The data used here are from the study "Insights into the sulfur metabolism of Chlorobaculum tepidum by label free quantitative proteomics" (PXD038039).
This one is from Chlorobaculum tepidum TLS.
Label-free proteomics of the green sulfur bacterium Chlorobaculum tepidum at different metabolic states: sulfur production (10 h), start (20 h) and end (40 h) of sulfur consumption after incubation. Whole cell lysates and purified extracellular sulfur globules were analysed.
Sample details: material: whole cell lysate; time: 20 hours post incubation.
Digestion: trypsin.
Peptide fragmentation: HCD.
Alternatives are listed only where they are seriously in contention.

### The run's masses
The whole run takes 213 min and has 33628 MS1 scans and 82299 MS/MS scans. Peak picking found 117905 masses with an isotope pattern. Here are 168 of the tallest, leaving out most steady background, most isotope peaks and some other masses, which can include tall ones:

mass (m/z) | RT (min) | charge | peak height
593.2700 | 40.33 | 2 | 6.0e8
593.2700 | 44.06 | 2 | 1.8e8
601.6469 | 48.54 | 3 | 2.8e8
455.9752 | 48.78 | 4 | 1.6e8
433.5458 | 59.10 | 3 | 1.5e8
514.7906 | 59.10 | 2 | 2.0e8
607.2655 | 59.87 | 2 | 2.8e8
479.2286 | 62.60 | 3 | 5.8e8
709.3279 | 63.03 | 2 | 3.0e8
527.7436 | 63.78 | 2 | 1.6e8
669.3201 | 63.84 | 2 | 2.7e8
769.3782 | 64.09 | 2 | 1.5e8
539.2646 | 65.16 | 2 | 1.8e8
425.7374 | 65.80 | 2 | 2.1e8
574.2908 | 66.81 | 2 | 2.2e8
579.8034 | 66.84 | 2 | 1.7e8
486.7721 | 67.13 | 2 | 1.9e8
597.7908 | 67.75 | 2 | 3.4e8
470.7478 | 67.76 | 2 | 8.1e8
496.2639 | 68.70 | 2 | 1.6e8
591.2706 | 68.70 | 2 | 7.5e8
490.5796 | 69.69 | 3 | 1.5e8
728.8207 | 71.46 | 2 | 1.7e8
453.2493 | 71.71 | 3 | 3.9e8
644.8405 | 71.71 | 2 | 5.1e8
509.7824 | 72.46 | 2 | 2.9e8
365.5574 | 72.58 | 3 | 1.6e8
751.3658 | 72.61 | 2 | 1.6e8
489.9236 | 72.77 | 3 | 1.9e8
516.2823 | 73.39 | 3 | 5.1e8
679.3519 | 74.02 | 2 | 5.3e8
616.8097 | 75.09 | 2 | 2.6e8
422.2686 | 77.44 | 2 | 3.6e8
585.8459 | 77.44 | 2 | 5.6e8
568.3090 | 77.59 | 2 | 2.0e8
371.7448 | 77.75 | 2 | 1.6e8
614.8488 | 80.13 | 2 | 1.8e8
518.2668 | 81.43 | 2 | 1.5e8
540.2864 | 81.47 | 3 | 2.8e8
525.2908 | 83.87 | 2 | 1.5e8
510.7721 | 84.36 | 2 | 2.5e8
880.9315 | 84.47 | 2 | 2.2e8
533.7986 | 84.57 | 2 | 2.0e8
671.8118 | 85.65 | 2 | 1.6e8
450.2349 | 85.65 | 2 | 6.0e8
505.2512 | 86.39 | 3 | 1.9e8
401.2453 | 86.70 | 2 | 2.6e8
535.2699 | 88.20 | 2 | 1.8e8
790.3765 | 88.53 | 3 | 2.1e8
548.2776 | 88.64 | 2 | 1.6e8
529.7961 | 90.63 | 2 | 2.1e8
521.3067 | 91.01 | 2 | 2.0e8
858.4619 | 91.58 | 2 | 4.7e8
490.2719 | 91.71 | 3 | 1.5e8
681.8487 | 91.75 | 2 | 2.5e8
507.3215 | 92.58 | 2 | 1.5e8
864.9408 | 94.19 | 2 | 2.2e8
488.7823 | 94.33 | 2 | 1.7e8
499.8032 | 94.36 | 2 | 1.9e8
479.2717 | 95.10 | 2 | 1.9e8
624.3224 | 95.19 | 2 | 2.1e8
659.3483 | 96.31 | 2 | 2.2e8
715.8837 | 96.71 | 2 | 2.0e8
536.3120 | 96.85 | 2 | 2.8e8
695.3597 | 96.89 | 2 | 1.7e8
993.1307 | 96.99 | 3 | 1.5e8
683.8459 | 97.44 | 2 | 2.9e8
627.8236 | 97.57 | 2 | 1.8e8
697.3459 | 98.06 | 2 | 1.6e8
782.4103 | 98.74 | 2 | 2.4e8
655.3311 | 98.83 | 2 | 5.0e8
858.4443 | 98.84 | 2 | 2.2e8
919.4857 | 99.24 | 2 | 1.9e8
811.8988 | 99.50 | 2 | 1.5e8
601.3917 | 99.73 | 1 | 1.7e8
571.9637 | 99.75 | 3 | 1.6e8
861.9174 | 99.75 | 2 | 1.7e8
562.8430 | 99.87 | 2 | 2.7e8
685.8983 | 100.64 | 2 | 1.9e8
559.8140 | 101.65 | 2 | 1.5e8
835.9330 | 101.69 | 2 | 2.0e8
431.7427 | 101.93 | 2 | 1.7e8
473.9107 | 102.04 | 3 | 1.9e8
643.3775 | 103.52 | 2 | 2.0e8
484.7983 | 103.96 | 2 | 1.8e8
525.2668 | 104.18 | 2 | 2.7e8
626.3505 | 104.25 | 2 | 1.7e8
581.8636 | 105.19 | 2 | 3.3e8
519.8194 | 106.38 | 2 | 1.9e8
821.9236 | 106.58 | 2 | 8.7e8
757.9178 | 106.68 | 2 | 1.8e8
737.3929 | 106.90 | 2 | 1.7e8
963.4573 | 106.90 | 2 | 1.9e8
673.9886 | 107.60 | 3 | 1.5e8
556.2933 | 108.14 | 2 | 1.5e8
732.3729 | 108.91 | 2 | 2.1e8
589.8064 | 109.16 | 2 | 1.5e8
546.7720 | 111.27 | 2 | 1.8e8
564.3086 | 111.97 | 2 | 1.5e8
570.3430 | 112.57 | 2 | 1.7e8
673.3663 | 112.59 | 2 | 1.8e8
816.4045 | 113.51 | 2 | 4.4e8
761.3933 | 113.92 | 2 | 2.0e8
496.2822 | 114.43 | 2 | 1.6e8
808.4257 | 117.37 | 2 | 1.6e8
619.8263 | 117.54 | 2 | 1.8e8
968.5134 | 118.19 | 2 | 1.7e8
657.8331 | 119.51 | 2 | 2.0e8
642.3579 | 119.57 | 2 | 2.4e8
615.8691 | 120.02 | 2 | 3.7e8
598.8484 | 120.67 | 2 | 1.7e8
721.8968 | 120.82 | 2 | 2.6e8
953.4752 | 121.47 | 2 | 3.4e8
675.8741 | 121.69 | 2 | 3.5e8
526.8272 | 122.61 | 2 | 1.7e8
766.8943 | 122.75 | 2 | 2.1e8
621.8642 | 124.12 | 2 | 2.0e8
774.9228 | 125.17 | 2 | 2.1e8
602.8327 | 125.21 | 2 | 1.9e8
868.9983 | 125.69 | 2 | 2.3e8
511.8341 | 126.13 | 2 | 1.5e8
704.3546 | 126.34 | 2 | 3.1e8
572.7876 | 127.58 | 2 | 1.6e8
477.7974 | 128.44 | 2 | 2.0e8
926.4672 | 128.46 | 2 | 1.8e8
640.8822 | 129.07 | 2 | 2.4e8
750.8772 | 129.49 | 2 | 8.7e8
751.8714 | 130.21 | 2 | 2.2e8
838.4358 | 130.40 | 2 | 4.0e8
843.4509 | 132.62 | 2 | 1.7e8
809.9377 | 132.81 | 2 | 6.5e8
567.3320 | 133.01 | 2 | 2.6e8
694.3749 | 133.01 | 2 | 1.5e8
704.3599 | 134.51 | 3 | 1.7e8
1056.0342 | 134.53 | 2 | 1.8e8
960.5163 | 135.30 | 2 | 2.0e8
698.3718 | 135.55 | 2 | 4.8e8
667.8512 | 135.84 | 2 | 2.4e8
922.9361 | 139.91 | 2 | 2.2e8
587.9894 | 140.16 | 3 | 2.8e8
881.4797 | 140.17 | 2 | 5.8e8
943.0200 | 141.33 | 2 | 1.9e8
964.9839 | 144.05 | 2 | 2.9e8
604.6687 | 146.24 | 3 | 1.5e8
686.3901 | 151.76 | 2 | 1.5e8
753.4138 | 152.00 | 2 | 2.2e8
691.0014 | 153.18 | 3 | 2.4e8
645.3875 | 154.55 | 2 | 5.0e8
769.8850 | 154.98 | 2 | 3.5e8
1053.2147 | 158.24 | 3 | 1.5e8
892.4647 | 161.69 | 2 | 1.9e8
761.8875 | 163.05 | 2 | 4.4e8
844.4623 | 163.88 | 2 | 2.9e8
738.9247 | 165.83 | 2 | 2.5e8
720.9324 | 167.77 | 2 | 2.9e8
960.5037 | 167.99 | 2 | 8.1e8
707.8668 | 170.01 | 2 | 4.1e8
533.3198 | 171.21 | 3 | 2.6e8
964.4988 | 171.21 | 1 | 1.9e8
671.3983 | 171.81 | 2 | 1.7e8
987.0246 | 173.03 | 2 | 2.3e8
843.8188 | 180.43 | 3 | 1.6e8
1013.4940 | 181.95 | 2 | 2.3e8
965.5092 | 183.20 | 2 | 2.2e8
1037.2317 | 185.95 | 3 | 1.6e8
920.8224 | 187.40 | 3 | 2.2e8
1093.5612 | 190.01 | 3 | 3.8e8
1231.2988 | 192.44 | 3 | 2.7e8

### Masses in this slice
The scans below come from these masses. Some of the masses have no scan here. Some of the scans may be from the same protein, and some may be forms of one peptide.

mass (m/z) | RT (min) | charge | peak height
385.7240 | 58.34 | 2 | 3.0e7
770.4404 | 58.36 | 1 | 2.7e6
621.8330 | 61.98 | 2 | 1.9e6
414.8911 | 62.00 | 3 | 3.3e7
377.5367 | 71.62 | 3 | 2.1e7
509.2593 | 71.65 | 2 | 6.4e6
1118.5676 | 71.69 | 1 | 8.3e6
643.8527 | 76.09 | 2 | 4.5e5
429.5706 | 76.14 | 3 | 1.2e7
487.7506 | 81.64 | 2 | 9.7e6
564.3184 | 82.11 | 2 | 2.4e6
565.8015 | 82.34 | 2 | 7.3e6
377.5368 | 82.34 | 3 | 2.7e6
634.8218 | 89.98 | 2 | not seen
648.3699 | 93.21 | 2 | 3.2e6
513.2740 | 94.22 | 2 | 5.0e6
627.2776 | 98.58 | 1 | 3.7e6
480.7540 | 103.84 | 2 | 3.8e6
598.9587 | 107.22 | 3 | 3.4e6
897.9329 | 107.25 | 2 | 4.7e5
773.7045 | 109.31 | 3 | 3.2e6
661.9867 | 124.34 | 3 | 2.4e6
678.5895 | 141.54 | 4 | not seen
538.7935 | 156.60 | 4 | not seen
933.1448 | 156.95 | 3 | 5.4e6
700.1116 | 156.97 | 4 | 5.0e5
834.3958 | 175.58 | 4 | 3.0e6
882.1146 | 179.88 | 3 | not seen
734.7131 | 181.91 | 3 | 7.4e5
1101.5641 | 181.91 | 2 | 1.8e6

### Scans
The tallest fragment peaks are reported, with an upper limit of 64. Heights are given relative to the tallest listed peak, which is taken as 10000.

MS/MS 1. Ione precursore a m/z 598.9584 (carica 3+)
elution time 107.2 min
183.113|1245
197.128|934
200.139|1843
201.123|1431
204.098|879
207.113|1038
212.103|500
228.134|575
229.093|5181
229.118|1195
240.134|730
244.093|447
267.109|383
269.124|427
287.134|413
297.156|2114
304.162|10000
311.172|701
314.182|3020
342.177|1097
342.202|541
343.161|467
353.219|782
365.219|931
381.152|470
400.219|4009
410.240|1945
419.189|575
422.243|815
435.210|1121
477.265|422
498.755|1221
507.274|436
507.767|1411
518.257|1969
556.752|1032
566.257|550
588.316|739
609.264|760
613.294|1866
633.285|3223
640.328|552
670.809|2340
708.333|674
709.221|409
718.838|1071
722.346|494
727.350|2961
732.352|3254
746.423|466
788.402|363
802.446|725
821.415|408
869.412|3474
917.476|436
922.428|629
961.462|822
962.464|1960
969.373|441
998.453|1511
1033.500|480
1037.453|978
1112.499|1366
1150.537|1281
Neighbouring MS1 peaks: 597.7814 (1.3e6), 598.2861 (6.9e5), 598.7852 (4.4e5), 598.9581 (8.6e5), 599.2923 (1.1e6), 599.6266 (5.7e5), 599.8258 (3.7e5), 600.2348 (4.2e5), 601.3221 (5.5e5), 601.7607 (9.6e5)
Sequences that fit:
1) GGNILDLNEHVDVDER	99%
From: Formyltetrahydrofolate deformylase (purU, Q8KBG2)
Labelled peaks: y2 = 304.162, b3 = 229.093, y7 = 869.412, y6 = 732.352, y5 = 633.285, a4 = 314.182, y12++ = 727.350, y11++ = 670.809, y4 = 518.257, y10++ = 613.294, int NI-CO = 200.139, y8 = 998.453, int LD-CO = 201.123, y9 = 1112.499, int LD = 229.118, y7++ = 435.210, b4 = 342.177, y12-NH3++ = 718.838, y9++ = 556.752, int NI = 228.134, y3 = 419.189, int ILD = 342.202, int NEH = 381.152, int DLN = 343.161, int NE = 244.093, y2-NH3 = 287.134, int EH = 267.109

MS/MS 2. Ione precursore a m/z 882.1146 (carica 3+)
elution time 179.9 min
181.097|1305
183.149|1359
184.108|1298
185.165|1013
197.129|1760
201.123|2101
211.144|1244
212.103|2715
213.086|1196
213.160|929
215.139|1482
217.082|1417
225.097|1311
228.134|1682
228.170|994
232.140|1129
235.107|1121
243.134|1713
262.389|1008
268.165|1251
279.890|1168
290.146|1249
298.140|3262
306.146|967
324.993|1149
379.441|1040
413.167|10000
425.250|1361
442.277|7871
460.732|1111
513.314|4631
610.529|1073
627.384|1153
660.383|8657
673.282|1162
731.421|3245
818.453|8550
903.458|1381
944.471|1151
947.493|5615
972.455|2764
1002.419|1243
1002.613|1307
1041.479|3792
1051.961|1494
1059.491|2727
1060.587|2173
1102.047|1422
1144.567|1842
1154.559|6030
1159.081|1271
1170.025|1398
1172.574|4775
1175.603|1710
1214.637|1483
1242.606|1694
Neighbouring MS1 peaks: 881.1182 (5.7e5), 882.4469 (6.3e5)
Sequences that fit:
1) VSWSLDHFSIPAEDLESAFAPLGR	90%
From: Formyltetrahydrofolate deformylase (purU, Q8KBG2)
Labelled peaks: int PAED = 413.167, y6 = 660.383, y8 = 818.453, y4 = 442.277, b10-H2O = 1154.559, y9 = 947.493, b10 = 1172.574, y5 = 513.314, b9-H2O = 1041.479, int PAE = 298.140, y7 = 731.421, b8 = 972.455, b9 = 1059.491, y10 = 1060.587, int SL = 201.123, int LE = 243.134, y11 = 1175.603, int LE-CO = 215.139, int ES = 217.082, y4-NH3 = 425.250, int IP-CO = 183.149, int PLG = 268.165, int IP = 211.144, y2 = 232.140, int FS = 235.107, int SAF = 306.146

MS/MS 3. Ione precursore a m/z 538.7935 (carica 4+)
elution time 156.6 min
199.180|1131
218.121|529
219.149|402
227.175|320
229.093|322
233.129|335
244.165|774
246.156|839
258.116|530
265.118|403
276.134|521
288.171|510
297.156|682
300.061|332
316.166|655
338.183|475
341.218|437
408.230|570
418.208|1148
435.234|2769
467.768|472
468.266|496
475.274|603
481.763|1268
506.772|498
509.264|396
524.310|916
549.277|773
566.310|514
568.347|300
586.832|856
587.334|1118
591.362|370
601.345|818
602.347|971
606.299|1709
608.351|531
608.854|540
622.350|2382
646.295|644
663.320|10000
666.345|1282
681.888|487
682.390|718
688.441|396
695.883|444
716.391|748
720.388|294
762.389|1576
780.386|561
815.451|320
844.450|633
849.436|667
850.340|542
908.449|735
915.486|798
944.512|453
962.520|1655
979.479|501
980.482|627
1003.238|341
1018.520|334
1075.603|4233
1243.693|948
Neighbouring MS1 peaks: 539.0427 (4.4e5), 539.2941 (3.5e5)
Sequences that fit:
1) IINIHHSFLPAFVGGNPYR	99%
From: Formyltetrahydrofolate deformylase (purU, Q8KBG2)
Labelled peaks: y6 = 663.320, b9 = 1075.603, y3 = 435.234, b11++ = 622.350, y5 = 606.299, b8 = 962.520, y7 = 762.389, b8++ = 481.763, y3-NH3 = 418.208, a2 = 199.180, b10++ iso1 = 587.334, b11 = 1243.693, b10++ = 586.832, y4 = 549.277, int PAF = 316.166, y6-NH3 = 646.295, b7++ = 408.230, y3++ = 218.121, y2 = 338.183, b8-H2O = 944.512, b12++ = 695.883, b3 = 341.218, b5 = 591.362, int GGN = 229.093, b7 = 815.451, b2 = 227.175

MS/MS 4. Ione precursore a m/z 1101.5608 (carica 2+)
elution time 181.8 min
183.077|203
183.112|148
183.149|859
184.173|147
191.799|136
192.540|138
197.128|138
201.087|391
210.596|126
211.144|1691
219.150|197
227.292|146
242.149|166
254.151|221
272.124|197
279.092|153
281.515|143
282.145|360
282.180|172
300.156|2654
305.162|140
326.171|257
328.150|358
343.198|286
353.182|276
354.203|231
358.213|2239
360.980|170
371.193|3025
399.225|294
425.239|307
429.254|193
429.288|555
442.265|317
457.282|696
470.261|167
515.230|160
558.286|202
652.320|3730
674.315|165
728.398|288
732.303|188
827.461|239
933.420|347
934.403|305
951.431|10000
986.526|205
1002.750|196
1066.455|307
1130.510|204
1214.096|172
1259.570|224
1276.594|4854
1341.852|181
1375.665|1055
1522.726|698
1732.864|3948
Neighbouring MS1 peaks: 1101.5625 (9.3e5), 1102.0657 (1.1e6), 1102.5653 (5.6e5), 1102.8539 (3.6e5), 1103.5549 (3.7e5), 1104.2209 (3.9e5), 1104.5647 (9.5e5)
Sequences that fit:
1) AVEAVPLFVPLDPSDGWSFR	90%
From: Aminotransferase (aspC-2, Q8KCN2)
Labelled peaks: y8 = 951.431, y11 = 1276.594, y15 = 1732.864, y5 = 652.320, b4 = 371.193, b3 = 300.156, int PLF = 358.213, int PL = 211.144, y12 = 1375.665, int PL-CO = 183.149, y13 = 1522.726, int VPLF = 457.282, int EA = 201.087, b3-H2O = 282.145, y8-H2O = 933.420, a5 = 442.265, y9 = 1066.455, int VPLD = 425.239, y8-NH3 = 934.403, int VEAV = 399.225, a4 = 343.198, b4-H2O = 353.182, int PLD = 326.171, b8 = 827.461, y11-NH3 = 1259.570, int EA-H2O = 183.077, b5 = 470.261, y2-NH3 = 305.162, int VP = 197.128

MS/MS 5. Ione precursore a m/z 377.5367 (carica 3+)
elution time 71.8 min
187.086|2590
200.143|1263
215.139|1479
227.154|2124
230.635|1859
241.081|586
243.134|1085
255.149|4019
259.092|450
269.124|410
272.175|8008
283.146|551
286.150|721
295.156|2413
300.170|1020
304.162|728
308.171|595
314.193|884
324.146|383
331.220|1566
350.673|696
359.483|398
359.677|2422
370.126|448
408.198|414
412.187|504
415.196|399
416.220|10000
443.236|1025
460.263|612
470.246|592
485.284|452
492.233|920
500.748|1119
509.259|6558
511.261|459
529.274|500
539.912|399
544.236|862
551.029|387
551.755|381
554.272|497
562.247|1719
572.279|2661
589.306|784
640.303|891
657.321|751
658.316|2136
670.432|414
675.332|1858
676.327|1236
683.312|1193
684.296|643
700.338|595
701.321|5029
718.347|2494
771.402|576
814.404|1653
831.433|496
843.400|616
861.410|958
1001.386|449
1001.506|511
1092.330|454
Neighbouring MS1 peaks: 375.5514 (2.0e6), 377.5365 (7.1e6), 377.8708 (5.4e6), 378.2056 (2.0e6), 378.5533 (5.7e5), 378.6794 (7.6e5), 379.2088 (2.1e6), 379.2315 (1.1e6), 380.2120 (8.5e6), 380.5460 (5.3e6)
Sequences that fit:
1) IWIEEERR	99%
From: Large ribosomal subunit protein bL28 (rpmB, Q93SU8)
Labelled peaks: y6++ = 416.220, a2 = 272.175, y7++ = 509.259, y5-NH3 = 701.321, y4-NH3 = 572.279, y5 = 718.347, y5++ = 359.677, y4++ = 295.156, y3++ = 230.635, y6-NH3 = 814.404, y2 = 331.220, int IE-CO = 215.139, y7-NH3++ = 500.748, int IE = 243.134, y3-NH3 = 443.236, b2 = 300.170, y2-NH3 = 314.193, int EEER = 544.236, y4 = 589.306, y4-H2O++ = 286.150, y5-H2O++ = 350.673, y3 = 460.263, y5-H2O = 700.338, int EE-H2O = 241.081, y6 = 831.433, int EE = 259.092, int EER = 415.196

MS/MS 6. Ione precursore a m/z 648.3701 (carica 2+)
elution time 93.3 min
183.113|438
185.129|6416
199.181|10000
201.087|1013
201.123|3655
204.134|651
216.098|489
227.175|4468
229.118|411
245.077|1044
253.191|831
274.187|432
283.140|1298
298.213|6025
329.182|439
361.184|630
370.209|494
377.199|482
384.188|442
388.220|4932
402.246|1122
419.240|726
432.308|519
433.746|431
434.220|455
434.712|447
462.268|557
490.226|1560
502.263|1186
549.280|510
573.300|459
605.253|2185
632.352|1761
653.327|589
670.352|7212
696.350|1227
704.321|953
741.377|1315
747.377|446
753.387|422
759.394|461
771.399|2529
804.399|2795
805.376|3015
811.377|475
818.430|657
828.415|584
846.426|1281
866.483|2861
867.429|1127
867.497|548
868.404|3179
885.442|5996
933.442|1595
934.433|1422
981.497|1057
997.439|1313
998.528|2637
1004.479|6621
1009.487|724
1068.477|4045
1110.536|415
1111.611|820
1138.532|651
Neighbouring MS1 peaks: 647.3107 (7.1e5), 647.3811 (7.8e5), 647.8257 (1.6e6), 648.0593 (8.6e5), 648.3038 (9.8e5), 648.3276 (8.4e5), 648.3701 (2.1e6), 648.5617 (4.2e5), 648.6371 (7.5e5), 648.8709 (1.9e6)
Sequences that fit:
1) ALLINTPANPSGK	99%
From: Aminotransferase (aspC-2, Q8KCN2)
Labelled peaks: y7 = 670.352, b2 = 185.129, b3 = 298.213, y9 = 885.442, y4 = 388.220, y10 = 998.528, y8 = 771.399, int PAN = 283.140, y5 = 502.263, y9-H2O = 867.429, y10-NH3 = 981.497, y11 = 1111.611, y2 = 204.134, y7-NH3 = 653.327, y4-H2O = 370.209, int NT = 216.098, y8-H2O++ = 377.199, y6 = 573.300, y9-H2O++ = 434.220, y9-NH3++ = 434.712, int NTPA = 384.188, int INT = 329.182, y8-H2O = 753.387
Probably mixed in: LIAEGDFM[Oxidation]GAVR/2 at m/z 647.83, with b2 = 227.175, y2 = 274.187, y4 = 402.246, y5 = 549.280, y6 = 696.350, y7 = 811.377, y8 = 868.404, y9 = 997.439, y10 = 1068.477

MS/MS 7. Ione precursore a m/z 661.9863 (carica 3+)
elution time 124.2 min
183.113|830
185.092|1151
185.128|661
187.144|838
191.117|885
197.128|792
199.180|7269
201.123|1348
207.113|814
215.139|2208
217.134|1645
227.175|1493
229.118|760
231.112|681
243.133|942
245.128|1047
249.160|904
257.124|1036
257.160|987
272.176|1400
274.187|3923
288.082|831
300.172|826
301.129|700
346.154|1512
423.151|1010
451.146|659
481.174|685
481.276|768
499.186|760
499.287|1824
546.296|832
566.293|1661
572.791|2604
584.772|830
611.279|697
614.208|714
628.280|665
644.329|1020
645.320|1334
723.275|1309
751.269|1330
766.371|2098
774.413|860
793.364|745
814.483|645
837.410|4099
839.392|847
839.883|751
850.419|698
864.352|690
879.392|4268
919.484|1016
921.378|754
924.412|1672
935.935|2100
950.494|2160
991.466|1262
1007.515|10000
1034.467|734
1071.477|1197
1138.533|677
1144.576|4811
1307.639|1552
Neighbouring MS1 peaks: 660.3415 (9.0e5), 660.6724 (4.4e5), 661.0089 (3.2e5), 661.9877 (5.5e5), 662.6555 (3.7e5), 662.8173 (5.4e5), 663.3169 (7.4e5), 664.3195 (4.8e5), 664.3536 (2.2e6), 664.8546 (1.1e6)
Sequences that fit:
1) LLGDDYYHGLAAEYEVR	99%
From: Aminotransferase (aspC-2, Q8KCN2)
Labelled peaks: y9 = 1007.515, a2 = 199.180, y10 = 1144.576, y15++ = 879.392, y7 = 837.410, y2 = 274.187, y10++ = 572.791, y8 = 950.494, y16++ = 935.935, y6 = 766.371, y4 = 566.293, y11 = 1307.639, b2 = 227.175, int EV-CO = 201.123, y2-NH3 = 257.160, int GDD = 288.082, int EV = 229.118, y13++ = 793.364, b9 = 1034.467, int YH = 301.129, int LA = 185.128, int GDDY = 451.146

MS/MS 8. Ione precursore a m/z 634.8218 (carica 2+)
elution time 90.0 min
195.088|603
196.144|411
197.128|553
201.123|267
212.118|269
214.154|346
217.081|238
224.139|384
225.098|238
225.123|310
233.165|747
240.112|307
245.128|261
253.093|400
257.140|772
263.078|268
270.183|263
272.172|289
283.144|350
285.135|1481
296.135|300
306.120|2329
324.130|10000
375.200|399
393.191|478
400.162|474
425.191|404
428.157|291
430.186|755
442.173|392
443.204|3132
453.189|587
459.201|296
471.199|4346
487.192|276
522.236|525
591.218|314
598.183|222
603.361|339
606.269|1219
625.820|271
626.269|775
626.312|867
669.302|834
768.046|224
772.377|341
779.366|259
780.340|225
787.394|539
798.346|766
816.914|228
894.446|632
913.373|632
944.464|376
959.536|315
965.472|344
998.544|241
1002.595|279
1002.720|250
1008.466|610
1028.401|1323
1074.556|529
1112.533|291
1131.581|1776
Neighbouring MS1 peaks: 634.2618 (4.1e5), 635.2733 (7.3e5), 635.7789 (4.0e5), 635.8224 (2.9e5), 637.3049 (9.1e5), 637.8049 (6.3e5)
Sequences that fit:
1) RFTGVAFDAER	90%
From: Aminotransferase (aspC-2, Q8KCN2)
Labelled peaks: precursor-NH3++ = 626.312, b8 = 894.446, y3 = 375.200, b9 = 965.472, y10 = 1112.533, precursor-H2O++ = 625.820
Probably mixed in: QLDDEFESMR/2 at m/z 635.27, with y3 = 393.191, y4 = 522.236, y5 = 669.302, y6 = 798.346, y7 = 913.373, y8 = 1028.401

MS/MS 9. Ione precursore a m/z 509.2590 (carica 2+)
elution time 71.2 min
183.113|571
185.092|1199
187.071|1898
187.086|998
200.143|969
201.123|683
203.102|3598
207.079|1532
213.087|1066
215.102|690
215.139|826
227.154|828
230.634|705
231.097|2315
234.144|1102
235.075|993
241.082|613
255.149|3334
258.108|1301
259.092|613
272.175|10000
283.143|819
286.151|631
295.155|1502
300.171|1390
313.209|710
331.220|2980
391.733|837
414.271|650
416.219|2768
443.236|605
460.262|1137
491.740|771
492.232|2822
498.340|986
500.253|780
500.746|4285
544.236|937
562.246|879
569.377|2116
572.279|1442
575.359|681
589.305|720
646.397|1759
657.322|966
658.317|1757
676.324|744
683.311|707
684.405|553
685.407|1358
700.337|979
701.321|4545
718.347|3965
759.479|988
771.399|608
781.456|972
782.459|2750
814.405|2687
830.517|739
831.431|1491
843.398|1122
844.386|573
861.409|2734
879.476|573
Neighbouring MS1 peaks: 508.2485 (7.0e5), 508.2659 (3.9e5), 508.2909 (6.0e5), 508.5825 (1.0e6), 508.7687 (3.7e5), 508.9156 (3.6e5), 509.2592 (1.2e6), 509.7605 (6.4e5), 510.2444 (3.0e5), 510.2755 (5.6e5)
Against scan 5, this peptide measures about 113.08 Da lighter. The two peak together, so the shorter may have broken off the longer in the ion source. Recurring here: scan 5's y2, y3, y4, y4++, y5, y6 and y6++.
Sequences that fit:
1) WIEEERR	99%
From: Large ribosomal subunit protein bL28 (rpmB, Q93SU8)
Labelled peaks: a2 = 272.175, y5-NH3 = 701.321, precursor-NH3++ = 500.746, y5 = 718.347, y2 = 331.220, y6++ = 416.219, y6-NH3 = 814.405, int EE-CO = 231.097, y4++ = 295.155, y6 = 831.431, y4-NH3 = 572.279, b2 = 300.171, y3 = 460.262, b6 = 843.398, y5-H2O = 700.337, int EEER = 544.236, precursor-H2O++ = 500.253, y4 = 589.305, y2-H2O = 313.209, y4-H2O++ = 286.151, int EE-H2O = 241.082, int EE = 259.092, y3-NH3 = 443.236

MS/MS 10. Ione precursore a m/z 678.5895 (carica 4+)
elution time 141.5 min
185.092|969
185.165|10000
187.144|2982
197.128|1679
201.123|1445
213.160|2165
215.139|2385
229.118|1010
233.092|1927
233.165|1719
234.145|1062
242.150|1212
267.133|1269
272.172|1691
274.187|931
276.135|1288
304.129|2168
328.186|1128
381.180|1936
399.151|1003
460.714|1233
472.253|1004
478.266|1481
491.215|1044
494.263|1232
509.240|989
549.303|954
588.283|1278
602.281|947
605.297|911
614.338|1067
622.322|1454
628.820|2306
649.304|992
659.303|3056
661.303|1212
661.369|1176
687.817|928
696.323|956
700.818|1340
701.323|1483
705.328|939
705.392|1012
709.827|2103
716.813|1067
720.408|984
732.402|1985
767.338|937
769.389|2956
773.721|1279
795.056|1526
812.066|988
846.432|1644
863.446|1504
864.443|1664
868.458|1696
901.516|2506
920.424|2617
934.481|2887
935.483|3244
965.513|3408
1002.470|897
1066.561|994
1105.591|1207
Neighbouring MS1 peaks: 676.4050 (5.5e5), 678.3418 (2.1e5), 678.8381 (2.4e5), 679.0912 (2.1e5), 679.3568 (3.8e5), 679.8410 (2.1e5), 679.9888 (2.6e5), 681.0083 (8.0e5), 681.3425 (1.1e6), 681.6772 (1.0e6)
Sequences that fit: unidentified

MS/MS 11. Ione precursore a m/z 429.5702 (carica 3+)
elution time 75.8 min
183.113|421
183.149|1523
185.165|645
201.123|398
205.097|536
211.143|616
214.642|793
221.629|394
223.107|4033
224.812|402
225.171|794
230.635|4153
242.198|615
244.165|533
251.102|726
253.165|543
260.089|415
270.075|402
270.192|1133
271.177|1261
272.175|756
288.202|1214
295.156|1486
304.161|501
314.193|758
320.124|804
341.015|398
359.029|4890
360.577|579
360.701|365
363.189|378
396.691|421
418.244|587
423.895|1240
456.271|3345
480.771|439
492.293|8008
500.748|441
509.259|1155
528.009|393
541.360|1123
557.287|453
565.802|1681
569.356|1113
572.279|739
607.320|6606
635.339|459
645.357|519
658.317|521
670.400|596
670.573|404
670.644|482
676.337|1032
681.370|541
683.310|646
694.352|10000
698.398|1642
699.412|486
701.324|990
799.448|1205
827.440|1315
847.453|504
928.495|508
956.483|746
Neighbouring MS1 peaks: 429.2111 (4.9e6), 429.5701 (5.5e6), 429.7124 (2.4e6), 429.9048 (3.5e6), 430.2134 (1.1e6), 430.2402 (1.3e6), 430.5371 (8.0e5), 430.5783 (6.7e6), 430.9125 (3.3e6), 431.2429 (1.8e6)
Compared with scan 5, the neutral mass is about 156.10 Da heavier. Recurring here: scan 5's y3++, y4++ and y7++. Shifted by that mass: that scan's b2 to 456.271 (b3 here).
Sequences that fit:
1) RIWIEEERR	99%
From: Large ribosomal subunit protein bL28 (rpmB, Q93SU8)
Labelled peaks: y3++ = 230.635, b3 = 456.271, y8++ = 565.802, b5 = 698.398, y4++ = 295.156, b6 = 827.440, precursor-NH3+++ = 423.895, a6 = 799.448, y7++ = 509.259, b2 = 270.192, a4 = 541.360, b4 = 569.356, y5-NH3 = 701.324, y2-NH3 = 314.193, b7 = 956.483, y4-NH3 = 572.279, a2 = 242.198, a5 = 670.400, b2-NH3 = 253.165, b5-NH3 = 681.370, y8-NH3++ = 557.287, y7-NH3++ = 500.748, y3-H2O++ = 221.629

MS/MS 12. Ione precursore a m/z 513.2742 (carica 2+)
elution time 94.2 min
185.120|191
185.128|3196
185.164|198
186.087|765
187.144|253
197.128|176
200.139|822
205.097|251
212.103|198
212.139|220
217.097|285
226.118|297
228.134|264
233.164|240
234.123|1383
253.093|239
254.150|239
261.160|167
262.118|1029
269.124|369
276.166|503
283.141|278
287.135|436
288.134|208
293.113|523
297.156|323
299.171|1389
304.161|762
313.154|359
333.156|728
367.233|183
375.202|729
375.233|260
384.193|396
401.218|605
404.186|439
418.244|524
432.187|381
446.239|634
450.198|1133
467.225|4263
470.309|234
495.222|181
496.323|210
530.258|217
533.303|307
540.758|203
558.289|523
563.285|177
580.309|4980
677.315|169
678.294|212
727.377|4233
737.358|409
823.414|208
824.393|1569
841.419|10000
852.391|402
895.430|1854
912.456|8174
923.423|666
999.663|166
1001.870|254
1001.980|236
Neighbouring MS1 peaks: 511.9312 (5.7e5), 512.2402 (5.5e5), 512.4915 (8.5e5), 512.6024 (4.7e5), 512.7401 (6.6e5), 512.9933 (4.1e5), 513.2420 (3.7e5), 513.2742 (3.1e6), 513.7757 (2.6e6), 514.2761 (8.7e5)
Sequences that fit:
1) IANFIYER	99%
From: Formyltetrahydrofolate deformylase (purU, Q8KBG2)
Labelled peaks: y6 = 841.419, y7 = 912.456, y4 = 580.309, y3 = 467.225, y5 = 727.377, b2 = 185.128, y7-NH3 = 895.430, y6-NH3 = 824.393, b3 = 299.171, int NF-CO = 234.123, y3-NH3 = 450.198, int NF = 262.118, int AN = 186.087, y2 = 304.161, int NFI = 375.202, int ANF = 333.156, b4 = 446.239, a4 = 418.244, int YE = 293.113, y2-NH3 = 287.135, int FI-CO = 233.164, y6-H2O = 823.414, y4-NH3 = 563.285, int FI = 261.160

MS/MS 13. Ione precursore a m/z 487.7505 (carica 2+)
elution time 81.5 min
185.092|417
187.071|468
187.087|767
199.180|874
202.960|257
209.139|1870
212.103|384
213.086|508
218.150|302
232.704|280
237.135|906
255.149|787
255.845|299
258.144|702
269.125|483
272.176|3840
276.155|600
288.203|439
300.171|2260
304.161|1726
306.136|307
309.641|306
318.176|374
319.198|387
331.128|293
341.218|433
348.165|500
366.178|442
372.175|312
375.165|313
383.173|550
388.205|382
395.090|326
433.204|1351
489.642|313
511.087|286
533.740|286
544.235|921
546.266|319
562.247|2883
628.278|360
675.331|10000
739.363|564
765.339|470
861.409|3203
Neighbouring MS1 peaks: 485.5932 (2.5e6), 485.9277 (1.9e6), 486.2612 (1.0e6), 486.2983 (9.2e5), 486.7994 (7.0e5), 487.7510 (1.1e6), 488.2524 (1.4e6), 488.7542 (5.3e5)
Compared with scan 5, the neutral mass is about 156.10 Da lighter. Recurring here: scan 5's b2. Moved by the same mass: that scan's y3 to 304.161 (y2 here), y4 to 433.204 (y3 here), y5 to 562.247 (y4 here), y6 to 675.331 (y5 here).
Sequences that fit:
1) IWIEEER	99%
From: Large ribosomal subunit protein bL28 (rpmB, Q93SU8)
Labelled peaks: y5 = 675.331, a2 = 272.176, y6 = 861.409, y4 = 562.247, b2 = 300.171, y2 = 304.161, y3 = 433.204, y4-H2O = 544.235, int IEE = 372.175

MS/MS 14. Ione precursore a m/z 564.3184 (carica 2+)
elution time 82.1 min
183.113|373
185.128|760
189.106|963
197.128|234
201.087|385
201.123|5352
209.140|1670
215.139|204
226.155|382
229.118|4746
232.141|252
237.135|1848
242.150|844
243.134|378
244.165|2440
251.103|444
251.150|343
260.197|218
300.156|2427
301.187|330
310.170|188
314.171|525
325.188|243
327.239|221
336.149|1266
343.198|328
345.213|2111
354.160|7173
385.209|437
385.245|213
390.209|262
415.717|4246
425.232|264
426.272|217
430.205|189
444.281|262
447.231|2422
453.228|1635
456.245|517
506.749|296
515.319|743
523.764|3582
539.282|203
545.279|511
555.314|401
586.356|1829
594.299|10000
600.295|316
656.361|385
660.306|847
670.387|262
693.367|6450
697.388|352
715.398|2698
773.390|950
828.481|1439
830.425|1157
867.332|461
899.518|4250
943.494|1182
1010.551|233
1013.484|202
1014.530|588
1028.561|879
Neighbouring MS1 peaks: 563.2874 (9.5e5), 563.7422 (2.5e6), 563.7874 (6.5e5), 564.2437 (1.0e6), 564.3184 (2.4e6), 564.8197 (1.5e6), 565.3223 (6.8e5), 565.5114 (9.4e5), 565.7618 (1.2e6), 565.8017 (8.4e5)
Sequences that fit:
1) VEALEAAVTPK	99%
From: Aminotransferase (aspC-2, Q8KCN2)
Labelled peaks: a2 = 201.123, b2 = 229.118, y9 = 899.518, y7 = 715.398, y2 = 244.165, b3 = 300.156, y3 = 345.213, y6 = 586.356, y8 = 828.481, y10 = 1028.561, y5 = 515.319, int EAL = 314.171, int ALEA = 385.209, precursor-H2O++ = 555.314, y2-H2O = 226.155, y7-H2O = 697.388, int AAVT = 343.198, y4 = 444.281, y10-H2O = 1010.551, y4-H2O = 426.272
Probably mixed in: IAGLLDNQAGR/2 at m/z 564.31, with b2 = 185.128, y2 = 232.141, b3 = 242.150, y5 = 545.279, y6 = 660.306, y7 = 773.390, y9 = 943.494, y10 = 1014.530

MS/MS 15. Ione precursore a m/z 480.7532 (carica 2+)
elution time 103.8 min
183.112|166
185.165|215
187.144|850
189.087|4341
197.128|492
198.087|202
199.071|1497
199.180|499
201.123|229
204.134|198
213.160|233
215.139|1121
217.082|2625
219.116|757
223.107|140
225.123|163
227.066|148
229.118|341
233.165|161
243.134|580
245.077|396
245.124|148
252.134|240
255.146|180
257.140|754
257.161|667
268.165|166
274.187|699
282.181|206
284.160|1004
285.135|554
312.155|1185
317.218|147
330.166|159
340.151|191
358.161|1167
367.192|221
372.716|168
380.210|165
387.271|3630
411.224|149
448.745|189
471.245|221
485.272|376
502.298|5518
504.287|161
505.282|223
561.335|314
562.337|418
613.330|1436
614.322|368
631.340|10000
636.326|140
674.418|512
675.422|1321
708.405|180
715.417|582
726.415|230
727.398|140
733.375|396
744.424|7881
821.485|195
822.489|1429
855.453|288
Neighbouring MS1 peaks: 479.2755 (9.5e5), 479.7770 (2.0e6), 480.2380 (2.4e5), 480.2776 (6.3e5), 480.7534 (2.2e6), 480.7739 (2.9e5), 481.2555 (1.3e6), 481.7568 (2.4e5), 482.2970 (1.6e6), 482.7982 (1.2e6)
Sequences that fit:
1) DTLEDLVR	99%
From: Formyltetrahydrofolate deformylase (purU, Q8KBG2)
Labelled peaks: y5 = 631.340, y6 = 744.424, y4 = 502.298, a2 = 189.087, y3 = 387.271, b2 = 217.082, b2-H2O = 199.071, y5-H2O = 613.330, b3-H2O = 312.155, int LED = 358.161, int TL = 215.139, int TL-CO = 187.144, y2 = 274.187, y2-NH3 = 257.161, int LE = 243.134, int TL-H2O = 197.128, int ED = 245.077, y4-NH3 = 485.272, int DL = 229.118, int LV = 213.160, y6-H2O = 726.415, int DL-CO = 201.123, int LEDL = 471.245, int LV-CO = 185.165, int LED-H2O = 340.151, y6++ = 372.716, int LE-H2O = 225.123, b3 = 330.166, int ED-H2O = 227.066, y6-NH3 = 727.398

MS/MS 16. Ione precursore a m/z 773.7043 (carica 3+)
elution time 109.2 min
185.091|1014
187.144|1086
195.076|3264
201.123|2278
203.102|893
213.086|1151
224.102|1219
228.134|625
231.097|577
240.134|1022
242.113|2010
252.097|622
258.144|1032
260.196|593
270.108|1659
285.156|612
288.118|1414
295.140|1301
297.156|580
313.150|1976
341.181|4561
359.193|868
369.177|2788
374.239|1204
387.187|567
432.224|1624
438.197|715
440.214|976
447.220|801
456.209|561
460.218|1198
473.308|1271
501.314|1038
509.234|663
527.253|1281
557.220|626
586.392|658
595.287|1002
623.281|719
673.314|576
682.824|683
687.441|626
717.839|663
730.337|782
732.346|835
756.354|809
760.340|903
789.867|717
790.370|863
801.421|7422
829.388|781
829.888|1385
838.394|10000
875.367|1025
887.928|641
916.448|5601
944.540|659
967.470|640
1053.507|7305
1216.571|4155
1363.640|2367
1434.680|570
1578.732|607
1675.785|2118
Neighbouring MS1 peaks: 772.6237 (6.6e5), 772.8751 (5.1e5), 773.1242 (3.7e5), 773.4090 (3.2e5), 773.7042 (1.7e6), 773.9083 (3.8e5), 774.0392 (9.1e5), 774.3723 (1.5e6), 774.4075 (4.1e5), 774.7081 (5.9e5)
Sequences that fit:
1) ETGVASVPGSAFYHDGGGENLVR	99%
From: Aminotransferase (aspC-2, Q8KCN2)
Labelled peaks: y16++ = 838.394, y8 = 801.421, y10 = 1053.507, y9 = 916.448, int SVPG = 341.181, y11 = 1216.571, b4-H2O = 369.177, y12 = 1363.640, y16 = 1675.785, int PGS = 242.113, int PGSA = 313.150, b3-H2O = 270.108, b3 = 288.118, y16-NH3++ = 829.888, y10++ = 527.253, int PGS-H2O = 224.102, int PGSAF = 460.218, b2-H2O = 213.086, y4 = 501.314, int TGV = 258.144, int TGV-H2O = 240.134, b5-H2O = 440.214, a2 = 203.102, a4 = 359.193, y15++ iso1 = 790.370, y16-H2O++ = 829.388, int PGSAFY = 623.281, y15++ = 789.867, y13++ = 717.839, y17++ = 887.928, int NL = 228.134, y15 = 1578.732, b2 = 231.097, y12-H2O++ = 673.314, y13 = 1434.680, b4 = 387.187
Probably mixed in: SLADNTEQTIVNLK/2 at m/z 773.41, with b2 = 201.123, y2 = 260.196, y3 = 374.239, y4 = 473.308, y5 = 586.392, y6 = 687.441, y8 = 944.540

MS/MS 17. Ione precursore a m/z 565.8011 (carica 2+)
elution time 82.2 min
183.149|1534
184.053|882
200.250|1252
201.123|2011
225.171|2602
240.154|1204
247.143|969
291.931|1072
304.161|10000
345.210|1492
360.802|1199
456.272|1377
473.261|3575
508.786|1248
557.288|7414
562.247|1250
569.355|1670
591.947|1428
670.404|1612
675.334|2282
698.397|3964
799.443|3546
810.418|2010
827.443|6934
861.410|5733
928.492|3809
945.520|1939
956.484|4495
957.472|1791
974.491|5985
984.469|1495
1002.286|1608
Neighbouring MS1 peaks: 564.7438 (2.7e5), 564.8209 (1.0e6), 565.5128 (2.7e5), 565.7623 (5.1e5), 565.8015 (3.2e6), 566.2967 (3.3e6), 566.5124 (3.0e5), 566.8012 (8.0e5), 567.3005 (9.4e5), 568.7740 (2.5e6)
Relative to scan 11, the neutral mass is about 156.10 Da lighter. The peaks in common include scan 11's b3, b4, b5, b6 and b7.
Sequences that fit:
1) RIWIEEER	99%
From: Large ribosomal subunit protein bL28 (rpmB, Q93SU8)
Labelled peaks: y2 = 304.161, precursor-NH3++ = 557.288, b6 = 827.443, y7 = 974.491, y6 = 861.410, b7 = 956.484, b5 = 698.397, a7 = 928.492, a6 = 799.443, y5 = 675.334, b6-NH3 = 810.418, y7-NH3 = 957.472, b4 = 569.355, a5 = 670.404, b3 = 456.272, y4 = 562.247

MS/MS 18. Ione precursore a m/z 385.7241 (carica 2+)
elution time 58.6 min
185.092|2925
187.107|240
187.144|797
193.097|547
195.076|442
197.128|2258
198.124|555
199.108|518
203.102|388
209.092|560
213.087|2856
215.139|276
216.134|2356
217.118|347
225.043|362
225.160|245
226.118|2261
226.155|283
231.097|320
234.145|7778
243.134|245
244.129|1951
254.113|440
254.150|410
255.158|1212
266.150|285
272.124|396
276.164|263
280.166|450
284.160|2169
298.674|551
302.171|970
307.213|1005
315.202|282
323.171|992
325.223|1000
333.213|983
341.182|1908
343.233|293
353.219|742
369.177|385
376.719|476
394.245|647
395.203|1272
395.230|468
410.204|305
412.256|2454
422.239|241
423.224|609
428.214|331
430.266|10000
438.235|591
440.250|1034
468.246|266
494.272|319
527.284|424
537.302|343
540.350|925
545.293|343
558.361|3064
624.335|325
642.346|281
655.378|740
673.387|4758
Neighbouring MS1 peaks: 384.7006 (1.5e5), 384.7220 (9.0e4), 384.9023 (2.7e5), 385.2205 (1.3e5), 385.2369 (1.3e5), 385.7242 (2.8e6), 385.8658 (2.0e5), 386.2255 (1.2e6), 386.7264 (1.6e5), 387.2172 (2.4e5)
Sequences that fit:
1) [Acetyl]-IAAAAPSK	90%
From: Formyltetrahydrofolate deformylase (purU, Q8KBG2)
Labelled peaks: y2 = 234.145, a5 = 412.256, y2-H2O = 216.134, b5 = 440.250, precursor-H2O++ = 376.719, b3-H2O = 280.166, y6-NH3 = 527.284, y2-NH3 = 217.118, b6 = 537.302, b7 = 624.335, b5-H2O = 422.239

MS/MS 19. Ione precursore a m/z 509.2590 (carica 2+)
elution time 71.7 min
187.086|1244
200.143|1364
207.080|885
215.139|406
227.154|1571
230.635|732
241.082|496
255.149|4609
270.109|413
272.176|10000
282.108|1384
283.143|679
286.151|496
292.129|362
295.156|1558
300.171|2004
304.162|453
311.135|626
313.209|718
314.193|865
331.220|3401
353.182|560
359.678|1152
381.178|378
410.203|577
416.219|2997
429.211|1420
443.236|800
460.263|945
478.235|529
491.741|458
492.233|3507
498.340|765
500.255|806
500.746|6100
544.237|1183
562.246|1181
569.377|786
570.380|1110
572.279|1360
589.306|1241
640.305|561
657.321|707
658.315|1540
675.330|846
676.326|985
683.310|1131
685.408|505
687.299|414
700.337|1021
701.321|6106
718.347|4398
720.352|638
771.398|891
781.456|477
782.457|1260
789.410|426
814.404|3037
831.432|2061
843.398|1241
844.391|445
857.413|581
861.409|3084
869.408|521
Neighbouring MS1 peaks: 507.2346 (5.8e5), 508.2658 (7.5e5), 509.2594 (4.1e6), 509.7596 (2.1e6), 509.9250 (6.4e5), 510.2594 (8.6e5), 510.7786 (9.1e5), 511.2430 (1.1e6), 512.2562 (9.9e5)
The same precursor as scan 9. Shared peaks include that scan's b6, y2, y3, y4, y4++, y5, y6 and y6++.
Sequences that fit:
1) WIEEERR	99%
From: Large ribosomal subunit protein bL28 (rpmB, Q93SU8)
Labelled peaks: a2 = 272.176, y5-NH3 = 701.321, precursor-NH3++ = 500.746, y5 = 718.347, y2 = 331.220, y6-NH3 = 814.404, y6++ = 416.219, y6 = 831.432, b2 = 300.171, y4++ = 295.156, b3 = 429.211, y4-NH3 = 572.279, b6 = 843.398, y4 = 589.306, int EEER = 544.237, y5++ = 359.678, y5-H2O = 700.337, y3 = 460.263, y2-NH3 = 314.193, precursor-H2O++ = 500.255, y3-NH3 = 443.236, y2-H2O = 313.209, y4-H2O++ = 286.151, b5 = 687.299

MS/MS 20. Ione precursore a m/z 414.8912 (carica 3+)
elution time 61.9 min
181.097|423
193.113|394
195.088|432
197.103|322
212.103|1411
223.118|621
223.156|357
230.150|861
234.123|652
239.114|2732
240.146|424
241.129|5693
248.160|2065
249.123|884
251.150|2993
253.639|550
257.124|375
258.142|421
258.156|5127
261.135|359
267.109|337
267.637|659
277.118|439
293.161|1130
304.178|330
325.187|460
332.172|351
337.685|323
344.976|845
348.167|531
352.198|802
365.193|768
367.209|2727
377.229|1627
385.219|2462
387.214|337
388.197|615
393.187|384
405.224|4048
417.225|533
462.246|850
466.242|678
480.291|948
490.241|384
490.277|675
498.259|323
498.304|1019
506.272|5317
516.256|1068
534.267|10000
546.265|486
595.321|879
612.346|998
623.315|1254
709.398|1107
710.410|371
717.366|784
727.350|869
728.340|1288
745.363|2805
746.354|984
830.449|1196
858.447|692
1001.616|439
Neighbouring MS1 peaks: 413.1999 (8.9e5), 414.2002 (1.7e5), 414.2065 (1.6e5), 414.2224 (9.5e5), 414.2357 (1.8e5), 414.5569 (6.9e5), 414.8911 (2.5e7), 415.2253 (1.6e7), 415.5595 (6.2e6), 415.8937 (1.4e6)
Sequences that fit:
1) TRFEPNLHTK	99%
From: Large ribosomal subunit protein bL28 (rpmB, Q93SU8)
Labelled peaks: b4 = 534.267, b2-NH3 = 241.129, a4 = 506.272, b2 = 258.156, b3 = 405.224, int LH = 251.150, b6 = 745.363, int HT = 239.114, y3-H2O = 367.209, y3 = 385.219, y2 = 248.160, a3 = 377.229, int PN = 212.103, b6-NH3 = 728.340, a7 = 830.449, y6 = 709.398, b4-H2O = 516.256, y4 = 498.304, y5 = 612.346, y4-H2O = 480.291, int FE-CO = 249.123, y5-NH3 = 595.321, b6-H2O = 727.350, y2-H2O = 230.150, int PNLH = 462.246, int LHT = 352.198, a6 = 717.366, int NLH = 365.193, b7 = 858.447, int NLHT = 466.242, b4++ = 267.637, b3-NH3 = 388.197, int PNL = 325.187, int FE = 277.118, b2-H2O = 240.146, y3++ = 193.113, int LH-CO = 223.156, b3-H2O = 387.214, int RF = 304.178, b8++ = 498.259

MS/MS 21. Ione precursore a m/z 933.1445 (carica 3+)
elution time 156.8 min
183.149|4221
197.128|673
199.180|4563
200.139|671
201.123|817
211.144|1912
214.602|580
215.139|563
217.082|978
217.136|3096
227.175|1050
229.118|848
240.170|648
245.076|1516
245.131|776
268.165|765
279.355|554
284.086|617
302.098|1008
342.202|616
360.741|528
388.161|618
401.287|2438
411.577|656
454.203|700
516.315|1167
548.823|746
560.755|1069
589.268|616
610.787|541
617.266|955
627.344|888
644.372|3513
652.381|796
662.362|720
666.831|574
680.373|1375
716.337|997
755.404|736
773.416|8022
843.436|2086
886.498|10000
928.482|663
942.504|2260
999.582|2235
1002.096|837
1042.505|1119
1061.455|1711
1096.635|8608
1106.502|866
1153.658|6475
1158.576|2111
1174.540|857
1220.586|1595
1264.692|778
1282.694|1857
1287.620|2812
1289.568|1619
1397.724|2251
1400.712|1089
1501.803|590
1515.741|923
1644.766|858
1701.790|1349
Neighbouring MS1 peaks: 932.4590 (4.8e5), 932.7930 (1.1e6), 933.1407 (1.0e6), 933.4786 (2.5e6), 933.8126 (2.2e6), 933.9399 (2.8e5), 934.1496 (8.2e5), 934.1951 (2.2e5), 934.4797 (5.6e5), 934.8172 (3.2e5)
Sequences that fit:
1) LIGATSHYVTDELDEGPIIEQDIIR	99%
From: Formyltetrahydrofolate deformylase (purU, Q8KBG2)
Labelled peaks: y7 = 886.498, y9 = 1096.635, y6 = 773.416, y10 = 1153.658, a2 = 199.180, int PI-CO = 183.149, y5 = 644.372, b12 = 1287.620, y3 = 401.287, b9 = 942.504, y12 = 1397.724, y8 = 999.582, b11 = 1158.576, b8 = 843.436, int PI = 211.144, y11 = 1282.694, int DE = 245.076, b7 = 680.373, b16 = 1701.790, y4 = 516.315, b13 = 1400.712, b2 = 227.175, int DEG = 302.098, int TD = 217.082, b14 = 1515.741, y5-NH3 = 627.344, b15 = 1644.766, int LD = 229.118, int VT = 201.123, a7 = 652.381, y11-H2O = 1264.692, int GPI = 268.165, y9++ = 548.823, y6-H2O = 755.404, b7-H2O = 662.362, int SHY = 388.161, int DEG-H2O = 284.086, int DII = 342.202

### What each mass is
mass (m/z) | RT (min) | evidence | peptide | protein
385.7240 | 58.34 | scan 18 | [Acetyl]-IAAAAPSK | purU
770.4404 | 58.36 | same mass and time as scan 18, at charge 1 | [Acetyl]-IAAAAPSK | purU
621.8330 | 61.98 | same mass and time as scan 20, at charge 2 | TRFEPNLHTK | rpmB
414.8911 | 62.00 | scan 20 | TRFEPNLHTK | rpmB
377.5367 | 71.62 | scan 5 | IWIEEERR | rpmB
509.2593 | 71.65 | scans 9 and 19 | WIEEERR | rpmB
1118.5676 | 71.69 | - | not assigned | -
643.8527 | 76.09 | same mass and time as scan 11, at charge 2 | RIWIEEERR | rpmB
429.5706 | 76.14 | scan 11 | RIWIEEERR | rpmB
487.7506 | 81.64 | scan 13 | IWIEEER | rpmB
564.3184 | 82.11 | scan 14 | VEALEAAVTPK | aspC-2
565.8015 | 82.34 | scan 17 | RIWIEEER | rpmB
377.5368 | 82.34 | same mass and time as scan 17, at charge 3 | RIWIEEER | rpmB
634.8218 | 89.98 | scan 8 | RFTGVAFDAER | aspC-2
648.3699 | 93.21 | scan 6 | ALLINTPANPSGK | aspC-2
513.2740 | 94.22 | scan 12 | IANFIYER | purU
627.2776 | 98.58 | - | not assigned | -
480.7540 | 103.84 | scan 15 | DTLEDLVR | purU
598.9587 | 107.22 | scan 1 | GGNILDLNEHVDVDER | purU
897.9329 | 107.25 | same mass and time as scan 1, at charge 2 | GGNILDLNEHVDVDER | purU
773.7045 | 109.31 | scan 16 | ETGVASVPGSAFYHDGGGENLVR | aspC-2
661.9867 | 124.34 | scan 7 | LLGDDYYHGLAAEYEVR | aspC-2
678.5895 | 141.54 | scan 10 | not assigned | -
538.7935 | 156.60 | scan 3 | IINIHHSFLPAFVGGNPYR | purU
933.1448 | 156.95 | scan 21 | LIGATSHYVTDELDEGPIIEQDIIR | purU
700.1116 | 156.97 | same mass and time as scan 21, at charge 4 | LIGATSHYVTDELDEGPIIEQDIIR | purU
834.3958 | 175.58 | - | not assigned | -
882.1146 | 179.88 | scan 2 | VSWSLDHFSIPAEDLESAFAPLGR | purU
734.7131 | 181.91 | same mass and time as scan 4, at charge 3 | AVEAVPLFVPLDPSDGWSFR | aspC-2
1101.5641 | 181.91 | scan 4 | AVEAVPLFVPLDPSDGWSFR | aspC-2

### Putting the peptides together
- Scans 1, 2, 3, 12, 15, 18 and 21: 7 peptides of Formyltetrahydrofolate deformylase (purU, Q8KBG2). These scans cover residues 2-9, 26-49, 55-78, 193-211, 220-244 and 249-256 of its 289 residues.
- Scans 4, 6, 7, 8, 14 and 16: 6 peptides of Aminotransferase (aspC-2, Q8KCN2). These scans cover residues 79-89, 131-161, 164-176, 281-297 and 343-365 of its 386 residues.
- Scans 5, 9, 11, 13, 17, 19 and 20: 6 peptides of Large ribosomal subunit protein bL28 (rpmB, Q93SU8). These scans cover residues 27-45 of its 72 residues.